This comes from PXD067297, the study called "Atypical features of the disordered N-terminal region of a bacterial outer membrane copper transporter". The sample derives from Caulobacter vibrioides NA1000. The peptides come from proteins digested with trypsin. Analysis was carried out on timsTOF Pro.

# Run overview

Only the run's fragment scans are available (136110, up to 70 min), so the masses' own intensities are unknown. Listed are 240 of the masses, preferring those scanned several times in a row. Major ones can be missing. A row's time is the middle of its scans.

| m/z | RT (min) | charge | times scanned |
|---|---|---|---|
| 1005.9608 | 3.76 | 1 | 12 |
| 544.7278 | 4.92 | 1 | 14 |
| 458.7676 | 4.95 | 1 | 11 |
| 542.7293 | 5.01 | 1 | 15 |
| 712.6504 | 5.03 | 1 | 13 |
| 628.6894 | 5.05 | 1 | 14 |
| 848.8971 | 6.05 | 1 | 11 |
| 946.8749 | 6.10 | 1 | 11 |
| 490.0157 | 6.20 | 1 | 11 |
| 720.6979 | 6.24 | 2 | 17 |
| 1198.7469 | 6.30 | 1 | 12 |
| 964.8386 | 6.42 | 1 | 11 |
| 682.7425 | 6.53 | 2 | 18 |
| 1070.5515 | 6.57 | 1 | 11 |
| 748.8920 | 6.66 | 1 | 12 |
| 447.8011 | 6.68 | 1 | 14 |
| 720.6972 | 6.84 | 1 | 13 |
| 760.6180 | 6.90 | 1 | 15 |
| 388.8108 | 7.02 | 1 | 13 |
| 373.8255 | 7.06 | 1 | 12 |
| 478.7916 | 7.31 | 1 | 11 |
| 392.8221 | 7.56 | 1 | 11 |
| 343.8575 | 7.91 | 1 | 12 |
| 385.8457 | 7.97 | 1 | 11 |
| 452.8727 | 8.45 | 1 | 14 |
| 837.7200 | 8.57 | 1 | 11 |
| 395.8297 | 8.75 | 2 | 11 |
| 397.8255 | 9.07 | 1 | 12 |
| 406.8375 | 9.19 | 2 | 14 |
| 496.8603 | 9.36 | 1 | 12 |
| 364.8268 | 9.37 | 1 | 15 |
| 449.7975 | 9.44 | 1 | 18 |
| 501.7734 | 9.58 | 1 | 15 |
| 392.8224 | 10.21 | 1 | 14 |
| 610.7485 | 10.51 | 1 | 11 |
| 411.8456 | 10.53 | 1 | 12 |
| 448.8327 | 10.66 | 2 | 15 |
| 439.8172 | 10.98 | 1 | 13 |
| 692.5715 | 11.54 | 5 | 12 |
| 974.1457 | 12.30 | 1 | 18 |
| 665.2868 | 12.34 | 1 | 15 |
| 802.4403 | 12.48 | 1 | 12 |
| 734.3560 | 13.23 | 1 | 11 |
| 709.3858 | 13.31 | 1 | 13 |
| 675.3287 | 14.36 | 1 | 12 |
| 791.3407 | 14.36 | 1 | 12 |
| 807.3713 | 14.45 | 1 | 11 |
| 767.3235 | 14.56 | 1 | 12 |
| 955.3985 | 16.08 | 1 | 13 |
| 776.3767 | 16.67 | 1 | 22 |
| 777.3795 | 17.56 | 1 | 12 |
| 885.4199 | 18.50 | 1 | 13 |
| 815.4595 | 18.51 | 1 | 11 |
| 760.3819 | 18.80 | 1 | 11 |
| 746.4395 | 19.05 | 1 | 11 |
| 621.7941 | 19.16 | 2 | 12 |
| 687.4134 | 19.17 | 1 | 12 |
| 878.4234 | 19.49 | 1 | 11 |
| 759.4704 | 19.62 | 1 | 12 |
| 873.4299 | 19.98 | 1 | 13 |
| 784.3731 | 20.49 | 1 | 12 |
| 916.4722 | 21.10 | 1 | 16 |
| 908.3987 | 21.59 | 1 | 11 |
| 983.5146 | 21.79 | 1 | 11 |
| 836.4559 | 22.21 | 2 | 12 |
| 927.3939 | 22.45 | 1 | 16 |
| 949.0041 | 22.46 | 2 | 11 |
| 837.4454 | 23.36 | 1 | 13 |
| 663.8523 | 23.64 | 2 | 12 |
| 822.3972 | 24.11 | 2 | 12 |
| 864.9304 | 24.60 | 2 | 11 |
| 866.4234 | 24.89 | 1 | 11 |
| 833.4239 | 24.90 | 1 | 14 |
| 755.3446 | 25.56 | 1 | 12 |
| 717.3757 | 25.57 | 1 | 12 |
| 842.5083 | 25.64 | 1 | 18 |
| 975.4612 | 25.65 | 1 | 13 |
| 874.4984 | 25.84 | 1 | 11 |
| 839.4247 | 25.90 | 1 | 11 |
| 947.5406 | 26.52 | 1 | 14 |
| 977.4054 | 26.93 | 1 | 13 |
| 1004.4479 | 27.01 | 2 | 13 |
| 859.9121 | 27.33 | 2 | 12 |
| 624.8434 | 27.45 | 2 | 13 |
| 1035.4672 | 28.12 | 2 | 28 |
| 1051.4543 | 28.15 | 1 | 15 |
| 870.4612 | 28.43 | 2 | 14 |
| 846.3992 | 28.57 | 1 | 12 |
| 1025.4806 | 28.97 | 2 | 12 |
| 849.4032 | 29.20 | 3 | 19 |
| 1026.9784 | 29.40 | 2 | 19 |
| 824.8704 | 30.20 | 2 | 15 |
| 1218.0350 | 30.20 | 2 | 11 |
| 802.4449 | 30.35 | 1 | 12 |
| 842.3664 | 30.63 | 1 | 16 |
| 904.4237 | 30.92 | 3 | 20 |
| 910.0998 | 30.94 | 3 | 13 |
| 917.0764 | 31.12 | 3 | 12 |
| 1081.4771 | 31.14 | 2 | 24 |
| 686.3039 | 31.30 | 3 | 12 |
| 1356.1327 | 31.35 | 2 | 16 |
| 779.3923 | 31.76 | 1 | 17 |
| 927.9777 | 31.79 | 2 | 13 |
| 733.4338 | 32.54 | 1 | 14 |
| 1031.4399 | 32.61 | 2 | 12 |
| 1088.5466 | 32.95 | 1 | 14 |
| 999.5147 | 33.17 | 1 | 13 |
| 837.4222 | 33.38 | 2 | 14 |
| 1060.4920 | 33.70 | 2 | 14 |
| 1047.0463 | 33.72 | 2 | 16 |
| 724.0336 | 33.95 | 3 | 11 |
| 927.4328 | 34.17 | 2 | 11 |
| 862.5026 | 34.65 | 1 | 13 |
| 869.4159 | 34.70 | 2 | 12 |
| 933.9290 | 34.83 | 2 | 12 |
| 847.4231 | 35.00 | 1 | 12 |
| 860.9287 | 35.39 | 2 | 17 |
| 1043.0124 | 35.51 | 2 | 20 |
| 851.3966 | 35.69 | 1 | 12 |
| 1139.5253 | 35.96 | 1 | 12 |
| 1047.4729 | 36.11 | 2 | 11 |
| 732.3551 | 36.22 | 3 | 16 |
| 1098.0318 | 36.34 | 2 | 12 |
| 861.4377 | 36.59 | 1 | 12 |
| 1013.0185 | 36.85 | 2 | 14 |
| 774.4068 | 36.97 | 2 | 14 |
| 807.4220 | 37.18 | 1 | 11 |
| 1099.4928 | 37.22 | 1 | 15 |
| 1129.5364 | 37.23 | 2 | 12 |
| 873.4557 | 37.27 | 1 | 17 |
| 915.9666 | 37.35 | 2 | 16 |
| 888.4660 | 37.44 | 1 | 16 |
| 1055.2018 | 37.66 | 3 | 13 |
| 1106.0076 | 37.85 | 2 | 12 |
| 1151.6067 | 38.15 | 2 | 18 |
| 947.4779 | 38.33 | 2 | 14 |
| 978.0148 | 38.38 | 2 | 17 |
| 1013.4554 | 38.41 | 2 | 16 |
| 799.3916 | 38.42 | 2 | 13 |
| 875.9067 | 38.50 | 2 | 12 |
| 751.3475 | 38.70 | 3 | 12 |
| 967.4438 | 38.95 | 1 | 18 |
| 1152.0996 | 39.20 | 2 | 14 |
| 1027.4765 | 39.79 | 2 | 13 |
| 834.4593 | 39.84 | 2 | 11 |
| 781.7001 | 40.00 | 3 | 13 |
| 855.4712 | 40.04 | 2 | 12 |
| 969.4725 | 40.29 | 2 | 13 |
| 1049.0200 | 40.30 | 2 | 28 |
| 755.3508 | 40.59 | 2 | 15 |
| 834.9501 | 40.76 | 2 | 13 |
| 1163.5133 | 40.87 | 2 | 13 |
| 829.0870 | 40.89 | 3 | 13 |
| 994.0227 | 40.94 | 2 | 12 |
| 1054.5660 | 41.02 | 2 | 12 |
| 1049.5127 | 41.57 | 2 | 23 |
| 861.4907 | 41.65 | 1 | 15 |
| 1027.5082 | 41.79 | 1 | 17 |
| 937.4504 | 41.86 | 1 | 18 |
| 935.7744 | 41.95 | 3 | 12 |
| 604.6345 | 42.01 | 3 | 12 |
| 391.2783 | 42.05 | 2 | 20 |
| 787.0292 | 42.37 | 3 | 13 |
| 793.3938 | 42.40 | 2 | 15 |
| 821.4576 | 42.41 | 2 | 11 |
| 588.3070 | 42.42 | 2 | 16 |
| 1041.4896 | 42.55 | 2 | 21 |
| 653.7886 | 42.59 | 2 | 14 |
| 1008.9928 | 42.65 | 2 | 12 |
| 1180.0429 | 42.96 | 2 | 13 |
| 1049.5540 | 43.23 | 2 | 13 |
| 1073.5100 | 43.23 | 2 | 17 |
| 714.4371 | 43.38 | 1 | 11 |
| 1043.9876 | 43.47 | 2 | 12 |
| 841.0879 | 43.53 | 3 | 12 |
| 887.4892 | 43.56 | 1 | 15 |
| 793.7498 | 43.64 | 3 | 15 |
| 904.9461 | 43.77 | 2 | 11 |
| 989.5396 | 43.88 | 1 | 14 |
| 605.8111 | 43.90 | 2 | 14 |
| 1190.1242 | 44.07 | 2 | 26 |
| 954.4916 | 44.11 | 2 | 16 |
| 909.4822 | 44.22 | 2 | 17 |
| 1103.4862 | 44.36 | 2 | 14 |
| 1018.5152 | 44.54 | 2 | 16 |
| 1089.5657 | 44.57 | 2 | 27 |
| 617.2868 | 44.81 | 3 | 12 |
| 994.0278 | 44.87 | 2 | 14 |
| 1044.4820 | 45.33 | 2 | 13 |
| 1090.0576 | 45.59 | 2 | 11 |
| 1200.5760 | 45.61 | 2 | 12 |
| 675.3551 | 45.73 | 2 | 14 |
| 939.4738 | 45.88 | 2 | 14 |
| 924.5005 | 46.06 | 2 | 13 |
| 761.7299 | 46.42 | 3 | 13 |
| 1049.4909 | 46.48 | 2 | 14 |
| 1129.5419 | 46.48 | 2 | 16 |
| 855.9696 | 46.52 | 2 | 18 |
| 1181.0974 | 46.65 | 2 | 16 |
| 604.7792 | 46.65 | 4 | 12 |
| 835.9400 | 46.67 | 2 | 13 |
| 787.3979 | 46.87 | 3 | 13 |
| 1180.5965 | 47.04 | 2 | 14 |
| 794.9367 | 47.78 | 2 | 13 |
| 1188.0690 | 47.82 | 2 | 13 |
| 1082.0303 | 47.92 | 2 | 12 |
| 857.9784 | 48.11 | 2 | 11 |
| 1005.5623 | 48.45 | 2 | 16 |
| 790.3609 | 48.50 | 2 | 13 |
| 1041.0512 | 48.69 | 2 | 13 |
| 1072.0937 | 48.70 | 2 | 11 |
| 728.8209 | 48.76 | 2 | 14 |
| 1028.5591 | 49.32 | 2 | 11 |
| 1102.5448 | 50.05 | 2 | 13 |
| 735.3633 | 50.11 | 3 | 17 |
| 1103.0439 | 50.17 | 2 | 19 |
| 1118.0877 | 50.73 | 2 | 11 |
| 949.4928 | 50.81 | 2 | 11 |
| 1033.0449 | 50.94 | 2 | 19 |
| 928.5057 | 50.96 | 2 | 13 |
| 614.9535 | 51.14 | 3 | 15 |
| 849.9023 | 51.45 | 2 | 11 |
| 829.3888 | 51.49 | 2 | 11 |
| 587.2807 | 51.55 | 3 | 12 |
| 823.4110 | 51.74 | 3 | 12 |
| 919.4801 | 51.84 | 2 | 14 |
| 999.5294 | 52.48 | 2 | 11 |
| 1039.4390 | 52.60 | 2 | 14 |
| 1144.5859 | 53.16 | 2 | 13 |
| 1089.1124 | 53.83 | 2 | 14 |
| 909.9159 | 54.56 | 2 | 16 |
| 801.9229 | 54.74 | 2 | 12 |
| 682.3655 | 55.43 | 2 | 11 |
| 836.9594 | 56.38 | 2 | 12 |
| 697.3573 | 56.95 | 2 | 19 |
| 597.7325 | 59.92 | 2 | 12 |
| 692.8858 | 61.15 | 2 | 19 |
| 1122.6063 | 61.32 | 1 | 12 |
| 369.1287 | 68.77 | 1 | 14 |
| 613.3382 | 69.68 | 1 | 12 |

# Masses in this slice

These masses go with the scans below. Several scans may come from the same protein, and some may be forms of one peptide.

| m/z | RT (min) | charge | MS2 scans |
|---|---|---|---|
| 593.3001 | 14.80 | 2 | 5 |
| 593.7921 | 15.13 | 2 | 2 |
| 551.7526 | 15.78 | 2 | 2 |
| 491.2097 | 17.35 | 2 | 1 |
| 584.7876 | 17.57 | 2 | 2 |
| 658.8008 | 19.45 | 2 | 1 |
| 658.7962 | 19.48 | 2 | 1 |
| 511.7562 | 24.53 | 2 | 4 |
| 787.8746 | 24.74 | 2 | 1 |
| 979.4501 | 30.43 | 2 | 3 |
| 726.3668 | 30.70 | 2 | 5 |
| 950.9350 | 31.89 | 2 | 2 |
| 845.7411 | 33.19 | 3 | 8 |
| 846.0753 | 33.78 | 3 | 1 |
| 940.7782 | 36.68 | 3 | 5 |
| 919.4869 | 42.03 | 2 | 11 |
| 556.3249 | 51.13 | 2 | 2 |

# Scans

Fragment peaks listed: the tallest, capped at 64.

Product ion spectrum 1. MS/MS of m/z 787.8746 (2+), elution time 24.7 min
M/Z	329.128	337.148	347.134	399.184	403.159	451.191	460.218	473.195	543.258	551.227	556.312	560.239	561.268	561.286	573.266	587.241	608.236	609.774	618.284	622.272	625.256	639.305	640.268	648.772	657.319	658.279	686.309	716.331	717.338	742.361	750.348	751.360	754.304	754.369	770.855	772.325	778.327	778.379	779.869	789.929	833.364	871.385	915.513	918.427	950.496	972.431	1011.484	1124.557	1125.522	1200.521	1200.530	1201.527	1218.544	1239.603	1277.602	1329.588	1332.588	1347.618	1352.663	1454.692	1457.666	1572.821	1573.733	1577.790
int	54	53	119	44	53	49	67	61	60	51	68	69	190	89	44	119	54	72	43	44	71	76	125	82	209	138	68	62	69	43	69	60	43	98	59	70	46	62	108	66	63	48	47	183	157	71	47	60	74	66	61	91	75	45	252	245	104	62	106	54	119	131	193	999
Match: NIADKDPPVSSNNFG
Match probability: 99%
Could also be: n/a
Source protein: TonB-dependent outer membrane receptor (CCNA_01034, A0A0H3C8G9)
Peak assignments: y13-H2O = 1329.59, b6 = 657.32, y9 = 918.43, b9 = 950.50, b13 = 1352.66, b7 = 754.37, b6-H2O = 639.31, y6 = 625.26, b14++ = 750.35, y13 = 1347.62, b11 = 1124.56, y6-NH3 = 608.24, y3 = 337.15, int SSNN = 403.16, y4 = 451.19

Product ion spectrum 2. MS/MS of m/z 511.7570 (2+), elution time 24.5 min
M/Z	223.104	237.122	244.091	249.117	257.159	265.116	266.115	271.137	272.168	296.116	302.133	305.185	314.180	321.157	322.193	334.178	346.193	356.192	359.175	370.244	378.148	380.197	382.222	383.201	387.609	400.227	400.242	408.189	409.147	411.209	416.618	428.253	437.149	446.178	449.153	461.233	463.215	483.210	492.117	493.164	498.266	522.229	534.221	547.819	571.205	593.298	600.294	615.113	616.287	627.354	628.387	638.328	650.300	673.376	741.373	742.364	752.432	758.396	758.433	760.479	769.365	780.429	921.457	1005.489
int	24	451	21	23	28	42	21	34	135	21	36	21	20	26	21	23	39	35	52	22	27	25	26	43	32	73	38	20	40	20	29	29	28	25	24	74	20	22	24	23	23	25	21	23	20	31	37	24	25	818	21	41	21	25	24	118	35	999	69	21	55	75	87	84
Match: TYMNLQPR
Match probability: 99%
Could also be: n/a
Source protein: TonB-dependent outer membrane receptor (CCNA_01034, A0A0H3C8G9)
Peak assignments: y6 = 758.40, y5 = 627.35, a2 = 237.12, y2 = 272.17, y7 = 921.46, y7++ = 461.23, y3 = 400.23, int MNL = 359.18, y3-NH3 = 383.20, b2 = 265.12, int NLQ = 356.19, y4++ = 257.16, b3-H2O = 378.15, y6-NH3 = 741.37, b4-NH3 = 493.16, y5++ = 314.18

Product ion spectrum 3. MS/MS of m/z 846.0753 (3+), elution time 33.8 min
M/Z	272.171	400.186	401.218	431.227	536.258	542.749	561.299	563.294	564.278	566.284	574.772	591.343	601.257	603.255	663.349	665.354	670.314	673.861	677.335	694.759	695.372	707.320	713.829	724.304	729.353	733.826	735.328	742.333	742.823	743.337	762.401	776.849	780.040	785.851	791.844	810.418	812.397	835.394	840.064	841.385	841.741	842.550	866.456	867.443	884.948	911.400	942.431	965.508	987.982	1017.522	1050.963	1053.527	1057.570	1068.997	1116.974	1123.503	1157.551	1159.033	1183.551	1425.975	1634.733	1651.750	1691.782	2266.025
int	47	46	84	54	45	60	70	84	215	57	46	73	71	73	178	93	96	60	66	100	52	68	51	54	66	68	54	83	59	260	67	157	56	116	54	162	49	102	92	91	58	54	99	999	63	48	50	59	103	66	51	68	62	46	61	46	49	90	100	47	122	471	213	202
Match: SGNDNLKPEEVDNASVGFVYQ(deam)PR
Match probability: 90%
Could also be: n/a
Source protein: TonB-dependent outer membrane receptor (CCNA_01034, A0A0H3C8G9)
Peak assignments: y7 = 867.44, b16-H2O = 1651.75, y4 = 564.28, y5 = 663.35, y6 = 810.42, b15-H2O++ = 776.85, b15++ = 785.85, b16++ = 835.39, b11 = 1183.55, precursor-H2O+++ = 840.06, y3 = 401.22, b14++ = 742.33, b6 = 601.26, b14-NH3++ = 733.83, y9 = 1053.53, y12++ = 677.34, b7 = 729.35, b10++ = 542.75, y2 = 272.17, int VDNA = 400.19

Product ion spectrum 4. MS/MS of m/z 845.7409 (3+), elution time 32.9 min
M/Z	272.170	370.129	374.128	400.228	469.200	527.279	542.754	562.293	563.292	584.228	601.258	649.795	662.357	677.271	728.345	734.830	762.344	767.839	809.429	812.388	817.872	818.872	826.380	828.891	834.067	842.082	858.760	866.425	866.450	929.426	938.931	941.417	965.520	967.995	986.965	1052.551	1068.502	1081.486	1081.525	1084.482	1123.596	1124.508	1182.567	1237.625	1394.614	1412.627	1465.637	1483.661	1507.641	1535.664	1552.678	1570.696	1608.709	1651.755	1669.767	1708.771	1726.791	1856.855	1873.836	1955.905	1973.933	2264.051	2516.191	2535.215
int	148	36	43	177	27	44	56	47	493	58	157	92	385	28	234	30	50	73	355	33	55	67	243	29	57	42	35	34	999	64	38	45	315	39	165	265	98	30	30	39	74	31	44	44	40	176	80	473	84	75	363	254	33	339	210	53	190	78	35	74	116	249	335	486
Relative to scan 3, the neutral mass is about 1.00 Da lighter. The peaks in common include scan 3's b6, b10++ and y2. Shifted by that mass: that scan's y5 to 662.36, y6 to 809.43, y7 to 866.45.
Match: SGNDNLKPEEVDNASVGFVYQPR
Match probability: 99%
Could also be: n/a
Source protein: TonB-dependent outer membrane receptor (CCNA_01034, A0A0H3C8G9)
Peak assignments: y7 = 866.45, y4 = 563.29, precursor = 2535.22, b14 = 1483.66, y5 = 662.36, b15-H2O = 1552.68, y6 = 809.43, b16-H2O = 1651.76, y8 = 965.52, y9 = 1052.55, b15 = 1570.70, b21 = 2264.05, b16-H2O++ = 826.38, b16 = 1669.77, b17 = 1726.79, y3 = 400.23, b13 = 1412.63, b19++ = 986.97, b6 = 601.26, y2 = 272.17, b20++ = 1068.50, b12++ = 649.80, b14-H2O = 1465.64, b18-NH3 = 1856.86, y10 = 1123.60, b19-NH3 = 1955.91, b6-NH3 = 584.23, b10++ = 542.75, b17-H2O = 1708.77, y10++ = 562.29, y11 = 1237.63, b4 = 374.13, b13-H2O = 1394.61, b10 = 1084.48, y17++ = 968.00, b18 = 1873.84

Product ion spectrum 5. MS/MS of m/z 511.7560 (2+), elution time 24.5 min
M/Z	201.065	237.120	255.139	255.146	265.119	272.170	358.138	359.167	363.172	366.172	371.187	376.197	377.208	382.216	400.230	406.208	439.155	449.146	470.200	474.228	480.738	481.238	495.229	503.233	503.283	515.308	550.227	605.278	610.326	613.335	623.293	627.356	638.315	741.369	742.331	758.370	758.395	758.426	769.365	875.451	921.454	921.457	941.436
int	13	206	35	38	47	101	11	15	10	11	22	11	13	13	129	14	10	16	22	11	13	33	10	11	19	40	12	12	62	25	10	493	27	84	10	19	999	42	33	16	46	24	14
Same precursor as scan 2 and at about the same time. Recurring here: that scan's b2, y2, y3, y5, y6 and y7.
Match: TYMNLQPR
Match probability: 99%
Could also be: n/a
Source protein: TonB-dependent outer membrane receptor (CCNA_01034, A0A0H3C8G9)
Peak assignments: y6 = 758.40, y5 = 627.36, a2 = 237.12, y3 = 400.23, y2 = 272.17, y6-NH3 = 741.37, y5-NH3 = 610.33, b2 = 265.12, y2-NH3 = 255.15, y7 = 921.46, y6-NH3++ = 371.19, y3-H2O = 382.22, b5-H2O = 605.28, b5 = 623.29

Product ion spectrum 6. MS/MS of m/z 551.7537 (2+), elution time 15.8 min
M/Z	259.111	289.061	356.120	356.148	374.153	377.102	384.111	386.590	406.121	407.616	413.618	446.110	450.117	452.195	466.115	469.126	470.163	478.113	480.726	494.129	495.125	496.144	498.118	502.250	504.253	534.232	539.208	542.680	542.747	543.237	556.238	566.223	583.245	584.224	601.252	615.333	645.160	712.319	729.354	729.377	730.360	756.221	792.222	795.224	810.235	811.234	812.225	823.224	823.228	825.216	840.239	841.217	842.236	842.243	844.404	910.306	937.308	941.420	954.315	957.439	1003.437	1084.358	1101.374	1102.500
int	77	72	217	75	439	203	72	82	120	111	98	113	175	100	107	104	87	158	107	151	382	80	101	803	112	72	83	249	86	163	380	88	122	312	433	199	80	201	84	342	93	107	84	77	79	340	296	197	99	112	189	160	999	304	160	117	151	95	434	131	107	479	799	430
Match: SGNDNLKPEE
Match probability: 99%
Could also be: n/a
Source protein: TonB-dependent outer membrane receptor (CCNA_01034, A0A0H3C8G9)
Peak assignments: y4 = 502.25, y3 = 374.15, b6 = 601.25, precursor = 1102.50, y6 = 729.38, b4-H2O = 356.12, b7-NH3 = 712.32, y5 = 615.33, precursor-NH3++ = 543.24, y7 = 844.40, b6-H2O = 583.25, y8-NH3 = 941.42, b5-H2O = 470.16, precursor-H2O++ = 542.75, b7 = 729.35, y3-H2O = 356.15

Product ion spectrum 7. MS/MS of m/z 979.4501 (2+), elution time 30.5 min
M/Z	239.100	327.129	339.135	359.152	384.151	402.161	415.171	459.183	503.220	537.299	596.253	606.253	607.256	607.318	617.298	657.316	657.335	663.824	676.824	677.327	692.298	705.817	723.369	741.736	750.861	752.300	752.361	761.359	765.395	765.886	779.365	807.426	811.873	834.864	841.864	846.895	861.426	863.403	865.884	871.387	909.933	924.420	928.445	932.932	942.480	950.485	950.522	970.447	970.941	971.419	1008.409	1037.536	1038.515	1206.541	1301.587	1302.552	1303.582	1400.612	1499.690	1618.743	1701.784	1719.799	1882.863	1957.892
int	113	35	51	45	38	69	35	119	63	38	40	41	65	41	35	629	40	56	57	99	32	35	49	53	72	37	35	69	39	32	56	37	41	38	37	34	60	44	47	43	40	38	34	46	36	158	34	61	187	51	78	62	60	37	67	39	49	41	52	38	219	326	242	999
Against scan 1, the neutral mass is about 383.15 Da heavier. Recurring here: scan 1's b6 and b9. Moved by the same mass: that scan's y6 to 1008.41 (y9 here), y9 to 1301.59 (y12 here).
Match: NIADKDPPVSSNNFGYYG
Match probability: 99%
Could also be: n/a
Source protein: TonB-dependent outer membrane receptor (CCNA_01034, A0A0H3C8G9)
Peak assignments: precursor = 1957.89, b6 = 657.32, b16 = 1719.80, b17 = 1882.86, b16-H2O = 1701.78, precursor-NH3++ = 970.94, b9 = 950.49, y4 = 459.18, y2 = 239.10, y9 = 1008.41, y3 = 402.16, y12 = 1301.59, b10 = 1037.54, precursor-H2O++ = 970.45, b13++ = 676.82, b14 = 1499.69, y16++ = 865.88, b17-H2O++ = 932.93, int DKD = 359.15, y5 = 606.25, y3-H2O = 384.15

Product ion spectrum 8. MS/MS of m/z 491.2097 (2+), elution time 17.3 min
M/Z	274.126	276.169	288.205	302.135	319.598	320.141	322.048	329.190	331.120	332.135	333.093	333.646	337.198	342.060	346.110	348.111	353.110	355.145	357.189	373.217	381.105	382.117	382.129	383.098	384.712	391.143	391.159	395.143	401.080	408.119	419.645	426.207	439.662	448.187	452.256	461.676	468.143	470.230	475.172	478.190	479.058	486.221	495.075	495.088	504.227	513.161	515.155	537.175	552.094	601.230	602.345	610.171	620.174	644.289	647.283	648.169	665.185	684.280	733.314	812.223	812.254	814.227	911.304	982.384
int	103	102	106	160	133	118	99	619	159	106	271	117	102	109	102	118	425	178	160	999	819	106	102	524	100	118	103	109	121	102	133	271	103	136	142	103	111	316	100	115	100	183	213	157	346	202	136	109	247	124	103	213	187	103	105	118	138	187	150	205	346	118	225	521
Match: FDQSPSATE
Match probability: 55%
Could also be: n/a
Source protein: TonB-dependent outer membrane receptor (CCNA_01034, A0A0H3C8G9), if the peptide is right
Peak assignments: y5 = 504.23, y5-H2O = 486.22, y3-H2O = 302.14, b7 = 733.31, y3 = 320.14, b4 = 478.19, b3 = 391.16

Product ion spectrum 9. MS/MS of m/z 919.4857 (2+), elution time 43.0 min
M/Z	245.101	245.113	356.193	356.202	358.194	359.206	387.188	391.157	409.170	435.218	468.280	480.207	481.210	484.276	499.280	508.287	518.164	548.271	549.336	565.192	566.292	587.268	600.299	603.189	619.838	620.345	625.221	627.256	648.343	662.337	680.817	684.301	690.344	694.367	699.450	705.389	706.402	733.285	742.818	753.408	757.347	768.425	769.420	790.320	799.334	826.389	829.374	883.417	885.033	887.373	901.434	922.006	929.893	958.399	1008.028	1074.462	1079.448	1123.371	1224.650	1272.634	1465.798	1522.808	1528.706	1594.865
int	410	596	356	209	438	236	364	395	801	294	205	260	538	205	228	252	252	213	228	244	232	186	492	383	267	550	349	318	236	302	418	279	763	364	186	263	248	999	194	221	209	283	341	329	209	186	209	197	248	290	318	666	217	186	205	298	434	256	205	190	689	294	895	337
Match: LPGVTVTSAGNQIGLGGAPE
Match probability: 85%
Could also be: n/a
Source protein: TonB-dependent outer membrane receptor (CCNA_01034, A0A0H3C8G9)
Peak assignments: b16 = 1465.80, y2 = 245.11, y7 = 600.30, b17 = 1522.81, b6-H2O = 549.34, b5 = 468.28

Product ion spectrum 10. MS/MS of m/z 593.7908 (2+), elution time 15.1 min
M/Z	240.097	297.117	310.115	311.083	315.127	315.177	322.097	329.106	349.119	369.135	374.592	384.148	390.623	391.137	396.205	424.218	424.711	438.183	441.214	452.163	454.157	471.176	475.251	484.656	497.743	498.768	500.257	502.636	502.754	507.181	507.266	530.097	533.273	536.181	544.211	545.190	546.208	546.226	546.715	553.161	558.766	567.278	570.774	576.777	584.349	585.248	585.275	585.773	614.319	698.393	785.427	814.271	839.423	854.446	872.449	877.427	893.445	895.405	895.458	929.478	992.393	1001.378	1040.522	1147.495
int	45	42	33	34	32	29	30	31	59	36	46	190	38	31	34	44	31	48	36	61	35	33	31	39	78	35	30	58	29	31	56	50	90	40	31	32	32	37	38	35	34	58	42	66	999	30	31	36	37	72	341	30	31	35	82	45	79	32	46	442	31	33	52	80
Match: Q(deam)QGSSNPNVVR
Match probability: 95%
Could also be: n/a
Source protein: TonB-dependent outer membrane receptor (CCNA_01034, A0A0H3C8G9)
Peak assignments: y5 = 584.35, y9 = 929.48, y7 = 785.43, b4-H2O = 384.15, y8 = 872.45, y6 = 698.39, y10-NH3 = 1040.52, b2-H2O = 240.10, b3-H2O = 297.12, precursor-NH3++ isotope = 585.77, y8-H2O = 854.45, b5-H2O = 471.18, b3 = 315.13, precursor-NH3++ = 585.28

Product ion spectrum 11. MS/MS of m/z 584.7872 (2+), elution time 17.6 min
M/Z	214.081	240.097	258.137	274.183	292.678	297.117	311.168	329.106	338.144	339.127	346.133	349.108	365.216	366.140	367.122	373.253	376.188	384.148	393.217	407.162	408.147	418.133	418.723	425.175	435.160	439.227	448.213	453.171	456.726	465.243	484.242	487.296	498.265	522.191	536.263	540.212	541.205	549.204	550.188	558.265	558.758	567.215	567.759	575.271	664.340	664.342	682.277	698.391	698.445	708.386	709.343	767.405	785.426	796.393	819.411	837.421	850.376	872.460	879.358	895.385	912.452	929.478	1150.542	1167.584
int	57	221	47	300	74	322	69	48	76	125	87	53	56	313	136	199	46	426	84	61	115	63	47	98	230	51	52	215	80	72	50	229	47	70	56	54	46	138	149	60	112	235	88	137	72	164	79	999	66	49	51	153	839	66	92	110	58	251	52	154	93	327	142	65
Relative to scan 10, the neutral mass is about 18.01 Da lighter. Recurring here: that scan's y6, y7, y8 and y9. Moved by the same mass: scan 10's b3 to 297.12.
Match: (pyro)-QQGSSNPNVVR
Match probability: 99%
Could also be: n/a
Source protein: TonB-dependent outer membrane receptor (CCNA_01034, A0A0H3C8G9)
Peak assignments: y6 = 698.39, y7 = 785.43, b4 = 384.15, y9 = 929.48, b3 = 297.12, b4-H2O = 366.14, y2 = 274.18, y8 = 872.46, b6-H2O = 567.22, y4 = 487.30, b2 = 240.10, b5-H2O = 453.17, y3 = 373.25, b9 = 895.39, y7-H2O = 767.41, b4-NH3 = 367.12, y9-NH3 = 912.45, int GSSN = 346.13, y7++ = 393.22, y9-NH3++ = 456.73, b7 = 682.28, y5++ = 292.68, y9++ = 465.24, int PNV = 311.17

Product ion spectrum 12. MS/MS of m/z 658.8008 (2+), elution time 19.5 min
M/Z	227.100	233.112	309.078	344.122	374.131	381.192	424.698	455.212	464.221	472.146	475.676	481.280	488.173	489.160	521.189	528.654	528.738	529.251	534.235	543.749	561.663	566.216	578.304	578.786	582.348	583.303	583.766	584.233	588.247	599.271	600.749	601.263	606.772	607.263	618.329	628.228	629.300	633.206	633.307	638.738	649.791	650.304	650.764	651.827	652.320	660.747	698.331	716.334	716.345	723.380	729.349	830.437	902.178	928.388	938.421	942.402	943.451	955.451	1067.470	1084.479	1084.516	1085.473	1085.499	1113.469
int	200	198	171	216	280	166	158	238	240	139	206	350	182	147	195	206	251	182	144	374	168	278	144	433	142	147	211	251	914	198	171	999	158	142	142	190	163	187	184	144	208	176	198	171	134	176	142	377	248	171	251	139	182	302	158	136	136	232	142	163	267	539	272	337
Against scan 6, the neutral mass is about 214.09 Da heavier. Shared peaks include that scan's b6 and b7. Shifted by that mass: that scan's y3 to 588.25 (y5 here), y4 to 716.35 (y6 here).
Match: SGNDNLKPEEVD
Match probability: 99%
Could also be: n/a
Source protein: TonB-dependent outer membrane receptor (CCNA_01034, A0A0H3C8G9)
Peak assignments: b6 = 601.26, y5 = 588.25, b4 = 374.13, b6-NH3 = 584.23, b7 = 729.35, y6 = 716.35, int PEEV = 455.21, b9 = 955.45, int NDN = 344.12, b11-NH3++ = 583.77, precursor-H2O++ = 649.79, y2 = 233.11, b5 = 488.17, b10 = 1084.48, y11-NH3++ = 606.77, b9-NH3 = 938.42, b10-NH3++ = 534.24, y6-H2O = 698.33, b10-NH3 = 1067.47

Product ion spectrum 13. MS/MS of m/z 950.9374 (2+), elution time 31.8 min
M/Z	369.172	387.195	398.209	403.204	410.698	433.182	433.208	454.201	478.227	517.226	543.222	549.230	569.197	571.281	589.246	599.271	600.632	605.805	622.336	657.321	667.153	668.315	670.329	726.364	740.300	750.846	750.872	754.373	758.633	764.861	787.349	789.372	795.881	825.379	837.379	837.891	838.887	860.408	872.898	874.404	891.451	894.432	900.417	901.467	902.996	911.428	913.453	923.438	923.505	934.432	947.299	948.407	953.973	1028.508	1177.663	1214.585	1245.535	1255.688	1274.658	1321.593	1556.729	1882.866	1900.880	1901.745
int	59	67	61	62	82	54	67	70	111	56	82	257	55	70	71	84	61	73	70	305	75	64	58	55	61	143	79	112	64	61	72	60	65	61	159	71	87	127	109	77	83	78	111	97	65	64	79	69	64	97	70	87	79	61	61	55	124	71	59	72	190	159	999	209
Against scan 7, this peptide measures about 57.03 Da lighter. Shared peaks include scan 7's b6. Moved by the same mass, divided by the ion's charge: that scan's y5 to 549.23 (y4 here), y16++ to 837.38 (y15++ here).
Match: NIADKDPPVSSNNFGYY
Match probability: 85%
Could also be: n/a
Source protein: TonB-dependent outer membrane receptor (CCNA_01034, A0A0H3C8G9)
Peak assignments: precursor = 1900.88, b6 = 657.32, y4 = 549.23, b15 = 1556.73, y15++ = 837.38, b16++ = 860.41, b7 = 754.37, b13-NH3++ = 668.32

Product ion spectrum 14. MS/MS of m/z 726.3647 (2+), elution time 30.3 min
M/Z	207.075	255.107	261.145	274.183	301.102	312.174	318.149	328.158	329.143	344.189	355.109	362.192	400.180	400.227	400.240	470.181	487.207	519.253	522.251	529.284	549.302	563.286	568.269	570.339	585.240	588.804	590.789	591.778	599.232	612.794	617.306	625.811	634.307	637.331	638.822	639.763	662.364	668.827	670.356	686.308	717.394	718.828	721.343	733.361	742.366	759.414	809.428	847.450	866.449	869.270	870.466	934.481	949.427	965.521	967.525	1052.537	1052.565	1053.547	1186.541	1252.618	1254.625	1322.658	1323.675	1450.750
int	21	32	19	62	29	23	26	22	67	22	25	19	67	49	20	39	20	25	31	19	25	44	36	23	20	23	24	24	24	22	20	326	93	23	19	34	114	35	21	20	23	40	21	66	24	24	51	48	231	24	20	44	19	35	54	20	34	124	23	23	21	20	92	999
Against scan 4, the neutral mass is about 1083.49 Da lighter. Shared peaks include scan 4's y3, y4, y5, y6, y7, y8 and y9. Shifted by that mass: scan 4's b13 to 329.14 (b3 here), b14 to 400.18 (b4 here), b15 to 487.21 (b5 here).
Match: VDNASVGFVYQPR
Match probability: 99%
Could also be: n/a
Source protein: TonB-dependent outer membrane receptor (CCNA_01034, A0A0H3C8G9)
Peak assignments: y7 = 866.45, y5 = 662.36, b3 = 329.14, b4 = 400.18, y6 = 809.43, y3 = 400.23, y4 = 563.29, b5-NH3 = 470.18, b6-H2O = 568.27, y8 = 965.52, y9 = 1052.57, b5 = 487.21

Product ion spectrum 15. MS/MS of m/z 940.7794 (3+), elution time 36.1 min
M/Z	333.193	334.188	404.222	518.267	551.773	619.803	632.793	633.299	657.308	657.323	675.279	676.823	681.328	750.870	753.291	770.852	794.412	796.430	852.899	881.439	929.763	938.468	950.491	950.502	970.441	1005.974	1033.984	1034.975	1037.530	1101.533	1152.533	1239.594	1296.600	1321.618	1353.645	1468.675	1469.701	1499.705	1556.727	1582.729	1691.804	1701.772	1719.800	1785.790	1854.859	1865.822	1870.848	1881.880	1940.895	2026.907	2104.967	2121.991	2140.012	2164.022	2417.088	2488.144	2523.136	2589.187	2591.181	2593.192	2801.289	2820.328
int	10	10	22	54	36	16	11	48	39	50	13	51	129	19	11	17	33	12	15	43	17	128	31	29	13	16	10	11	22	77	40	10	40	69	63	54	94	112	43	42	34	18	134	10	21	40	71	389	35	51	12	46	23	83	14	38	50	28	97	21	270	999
Relative to scan 7, the neutral mass is about 862.43 Da heavier. Recurring here: scan 7's b6, b9, b10, b13++, b14 and b16. Moved by the same mass: that scan's y2 to 1101.53 (y10 here), y4 to 1321.62 (y12 here), y5 to 1468.68 (y13 here), y9 to 1870.85 (y17 here), y12 to 2164.02 (y20 here).
Match: NIADKDPPVSSNNFGYYGSLYNATGR
Match probability: 99%
Could also be: n/a
Source protein: TonB-dependent outer membrane receptor (CCNA_01034, A0A0H3C8G9)
Peak assignments: precursor = 2820.33, b16 = 1719.80, y6 = 681.33, y9 = 938.47, b14 = 1499.71, y20 = 2164.02, y10 = 1101.53, y17 = 1870.85, y12 = 1321.62, y25++ = 1353.65, y13 = 1468.68, y5 = 518.27, b13++ = 676.82, b19 = 2026.91, b6 = 657.32, b20-H2O = 2121.99, b15 = 1556.73, y8 = 881.44, y14 = 1582.73, b17-NH3 = 1865.82, b23 = 2488.14, a16 = 1691.80, y7 = 794.41, b9 = 950.49, b24 = 2589.19, b20 = 2140.01, y4 = 404.22, b10 = 1037.53, y24 = 2593.19, b16-H2O = 1701.77, b12++ = 619.80, b22 = 2417.09, b18++ = 970.44, y11++ = 632.79, y3 = 333.19, y19++ = 1033.98

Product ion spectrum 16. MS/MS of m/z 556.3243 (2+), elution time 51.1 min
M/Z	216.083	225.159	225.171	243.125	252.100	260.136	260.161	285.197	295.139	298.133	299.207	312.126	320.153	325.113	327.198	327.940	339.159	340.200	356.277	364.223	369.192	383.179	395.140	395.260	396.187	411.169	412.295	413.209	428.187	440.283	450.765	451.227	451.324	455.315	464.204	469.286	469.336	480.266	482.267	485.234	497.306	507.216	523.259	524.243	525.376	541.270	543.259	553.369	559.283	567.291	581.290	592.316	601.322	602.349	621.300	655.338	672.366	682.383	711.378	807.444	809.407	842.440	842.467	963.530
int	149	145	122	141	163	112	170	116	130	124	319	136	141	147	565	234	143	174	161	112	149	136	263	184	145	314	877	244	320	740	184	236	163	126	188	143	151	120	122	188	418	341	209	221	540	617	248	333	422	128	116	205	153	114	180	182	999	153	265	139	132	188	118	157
Match: GVIGILGGANQI
Match probability: 75%
Could also be: n/a
Source protein: TonB-dependent outer membrane receptor (CCNA_01034, A0A0H3C8G9), if the peptide is right
Peak assignments: y7 = 672.37, b5 = 440.28, b4 = 327.20, a6 = 525.38, y6 = 559.28, b6 = 553.37, a4 = 299.21, y5-NH3 = 485.23, y7-NH3 = 655.34, y2 = 260.16, b11-NH3 = 963.53, y9 = 842.47

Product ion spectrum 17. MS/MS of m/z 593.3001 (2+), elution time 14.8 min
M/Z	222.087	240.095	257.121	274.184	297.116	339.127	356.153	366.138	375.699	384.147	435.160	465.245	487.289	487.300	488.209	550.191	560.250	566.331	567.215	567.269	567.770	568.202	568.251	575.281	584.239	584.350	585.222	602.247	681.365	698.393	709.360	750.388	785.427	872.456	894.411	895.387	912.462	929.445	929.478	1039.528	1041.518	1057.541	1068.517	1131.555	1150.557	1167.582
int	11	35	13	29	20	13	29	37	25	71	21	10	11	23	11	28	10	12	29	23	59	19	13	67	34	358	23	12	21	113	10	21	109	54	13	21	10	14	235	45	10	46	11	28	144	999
Relative to scan 10, the neutral mass is about 0.98 Da lighter. Shared peaks include that scan's y5, y6, y7, y8 and y9.
Match: QQGSSNPNVVR
Match probability: 99%
Could also be: n/a
Source protein: TonB-dependent outer membrane receptor (CCNA_01034, A0A0H3C8G9)
Peak assignments: y5 = 584.35, y9 = 929.48, y6 = 698.39, y7 = 785.43, b4-NH3 = 384.15, y8 = 872.46, y10 = 1057.54, y10-H2O = 1039.53, b2-NH3 = 240.10, b6-H2O = 584.24, y2 = 274.18, y4 = 487.30, b6-NH3 = 585.22, y6-NH3 = 681.37, b9-NH3 = 895.39, b3-NH3 = 297.12, b9-H2O = 894.41, b2 = 257.12, b6 = 602.25, b5 = 488.21, y9++ = 465.25, y9-NH3 = 912.46

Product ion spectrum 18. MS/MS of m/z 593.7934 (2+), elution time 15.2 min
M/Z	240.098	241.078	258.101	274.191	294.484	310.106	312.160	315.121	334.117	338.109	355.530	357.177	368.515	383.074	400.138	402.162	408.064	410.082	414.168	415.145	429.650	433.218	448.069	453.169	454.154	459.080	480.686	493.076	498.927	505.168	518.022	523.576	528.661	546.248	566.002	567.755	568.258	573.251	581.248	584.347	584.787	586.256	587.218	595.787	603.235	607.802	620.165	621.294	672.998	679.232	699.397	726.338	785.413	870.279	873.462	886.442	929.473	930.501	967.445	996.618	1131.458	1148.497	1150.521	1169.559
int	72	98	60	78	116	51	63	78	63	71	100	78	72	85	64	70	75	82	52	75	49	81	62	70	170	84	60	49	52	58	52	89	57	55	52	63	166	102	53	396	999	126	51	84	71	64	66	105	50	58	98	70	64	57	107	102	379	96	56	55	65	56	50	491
Match: QQ(deam)GSSNPNVVR
Match probability: 20%
Could also be: Q(deam)QGSSNPNVVR - 15%
Positional isomers that this scan does not fully resolve.
Source protein: TonB-dependent outer membrane receptor (CCNA_01034, A0A0H3C8G9), if the peptide is right
Peak assignments for the leading candidate: precursor-H2O++ = 584.79, y5 = 584.35, y9 = 929.47, b2-NH3 = 241.08, y2 = 274.19, b2-H2O = 240.10, b6 = 603.24, b4 = 402.16, y7 = 785.41

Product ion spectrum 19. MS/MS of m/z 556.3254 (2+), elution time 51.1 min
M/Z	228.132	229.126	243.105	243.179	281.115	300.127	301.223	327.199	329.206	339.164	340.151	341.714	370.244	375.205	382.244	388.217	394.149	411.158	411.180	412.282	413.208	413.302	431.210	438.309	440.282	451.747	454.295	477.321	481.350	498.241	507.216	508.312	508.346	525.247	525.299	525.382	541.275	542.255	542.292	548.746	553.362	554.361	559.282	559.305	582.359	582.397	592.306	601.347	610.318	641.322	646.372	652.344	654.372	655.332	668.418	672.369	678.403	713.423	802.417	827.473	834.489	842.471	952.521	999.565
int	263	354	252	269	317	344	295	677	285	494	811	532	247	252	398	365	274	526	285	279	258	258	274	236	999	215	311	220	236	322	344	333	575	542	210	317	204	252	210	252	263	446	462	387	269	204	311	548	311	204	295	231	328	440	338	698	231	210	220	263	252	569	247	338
Match: GVIGILGGANQI
Match probability: 60%
Could also be: n/a
Source protein: TonB-dependent outer membrane receptor (CCNA_01034, A0A0H3C8G9), if the peptide is right
Peak assignments: b5 = 440.28, y7 = 672.37, b4 = 327.20, y9 = 842.47, y6 = 559.28, y7-NH3 = 655.33, int GGAN = 300.13, int LGG = 228.13, b6 = 553.36, int GAN = 243.11, y6-NH3 = 542.26, b10-H2O = 834.49

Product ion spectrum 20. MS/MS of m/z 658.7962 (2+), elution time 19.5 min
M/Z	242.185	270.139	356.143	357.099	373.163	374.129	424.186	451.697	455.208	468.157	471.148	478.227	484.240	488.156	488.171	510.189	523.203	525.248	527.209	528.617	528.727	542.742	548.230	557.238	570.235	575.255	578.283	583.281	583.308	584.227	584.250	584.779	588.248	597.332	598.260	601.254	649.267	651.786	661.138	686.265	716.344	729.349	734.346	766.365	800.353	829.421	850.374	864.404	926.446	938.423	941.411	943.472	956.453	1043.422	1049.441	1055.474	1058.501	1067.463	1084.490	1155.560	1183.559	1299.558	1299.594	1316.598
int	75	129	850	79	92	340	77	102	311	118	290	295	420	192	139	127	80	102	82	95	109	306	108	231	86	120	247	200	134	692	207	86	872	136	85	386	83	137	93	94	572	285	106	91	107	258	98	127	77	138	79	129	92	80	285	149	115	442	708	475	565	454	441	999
Same precursor as scan 12 and at about the same time. The peaks in common include that scan's b4, b5, b6, b7, b10, y5 and y6.
Match: SGNDNLKPEEVD
Match probability: 99%
Could also be: n/a
Source protein: TonB-dependent outer membrane receptor (CCNA_01034, A0A0H3C8G9)
Peak assignments: precursor = 1316.60, y5 = 588.25, int PEE = 356.14, b10 = 1084.49, b6-NH3 = 584.23, y6 = 716.34, b11 = 1183.56, a11 = 1155.56, b10-NH3 = 1067.46, int KPEE = 484.24, b6 = 601.25, b4 = 374.13, int PEEV = 455.21, b10++ = 542.74, b9++ = 478.23, b5-NH3 = 471.15, b7 = 729.35, y7 = 829.42, b11-H2O++ = 583.28, b5 = 488.17, b9-NH3 = 938.42, y8 = 943.47, y9 = 1058.50, y5-H2O = 570.24, b4-NH3 = 357.10, y8-NH3 = 926.45, int LK = 242.19

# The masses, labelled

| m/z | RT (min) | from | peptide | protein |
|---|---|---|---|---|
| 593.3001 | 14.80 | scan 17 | QQGSSNPNVVR | TonB-dependent outer membrane receptor (A0A0H3C8G9) |
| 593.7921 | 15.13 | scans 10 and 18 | Q(deam)QGSSNPNVVR | TonB-dependent outer membrane receptor (A0A0H3C8G9) |
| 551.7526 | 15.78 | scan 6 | SGNDNLKPEE | TonB-dependent outer membrane receptor (A0A0H3C8G9) |
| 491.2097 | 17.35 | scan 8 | FDQSPSATE (uncertain) | TonB-dependent outer membrane receptor (A0A0H3C8G9), if the peptide is right |
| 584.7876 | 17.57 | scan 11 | (pyro)-QQGSSNPNVVR | TonB-dependent outer membrane receptor (A0A0H3C8G9) |
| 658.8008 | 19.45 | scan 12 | SGNDNLKPEEVD | TonB-dependent outer membrane receptor (A0A0H3C8G9) |
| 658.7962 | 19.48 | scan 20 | SGNDNLKPEEVD | TonB-dependent outer membrane receptor (A0A0H3C8G9) |
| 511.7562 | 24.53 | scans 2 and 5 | TYMNLQPR | TonB-dependent outer membrane receptor (A0A0H3C8G9) |
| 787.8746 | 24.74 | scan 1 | NIADKDPPVSSNNFG | TonB-dependent outer membrane receptor (A0A0H3C8G9) |
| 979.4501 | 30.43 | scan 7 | NIADKDPPVSSNNFGYYG | TonB-dependent outer membrane receptor (A0A0H3C8G9) |
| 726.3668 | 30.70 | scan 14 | VDNASVGFVYQPR | TonB-dependent outer membrane receptor (A0A0H3C8G9) |
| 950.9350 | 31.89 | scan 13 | NIADKDPPVSSNNFGYY | TonB-dependent outer membrane receptor (A0A0H3C8G9) |
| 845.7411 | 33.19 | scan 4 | SGNDNLKPEEVDNASVGFVYQPR | TonB-dependent outer membrane receptor (A0A0H3C8G9) |
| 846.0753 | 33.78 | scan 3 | SGNDNLKPEEVDNASVGFVYQ(deam)PR | TonB-dependent outer membrane receptor (A0A0H3C8G9) |
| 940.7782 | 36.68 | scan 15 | NIADKDPPVSSNNFGYYGSLYNATGR | TonB-dependent outer membrane receptor (A0A0H3C8G9) |
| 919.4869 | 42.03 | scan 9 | LPGVTVTSAGNQIGLGGAPE | TonB-dependent outer membrane receptor (A0A0H3C8G9) |
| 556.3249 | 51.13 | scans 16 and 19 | GVIGILGGANQI (uncertain) | TonB-dependent outer membrane receptor (A0A0H3C8G9), if the peptide is right |

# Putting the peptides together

- Scans 1, 2, 3, 4, 5, 6, 7, 9, 10, 11, 12, 13, 14, 15, 17 and 20: 11 peptides of TonB-dependent outer membrane receptor (CCNA_01034, A0A0H3C8G9). These scans cover residues 818-840, 881-891, 909-916, 969-988 and 1059-1084 of its 1094 residues. Scans 8, 16, 18 and 19 may belong here too.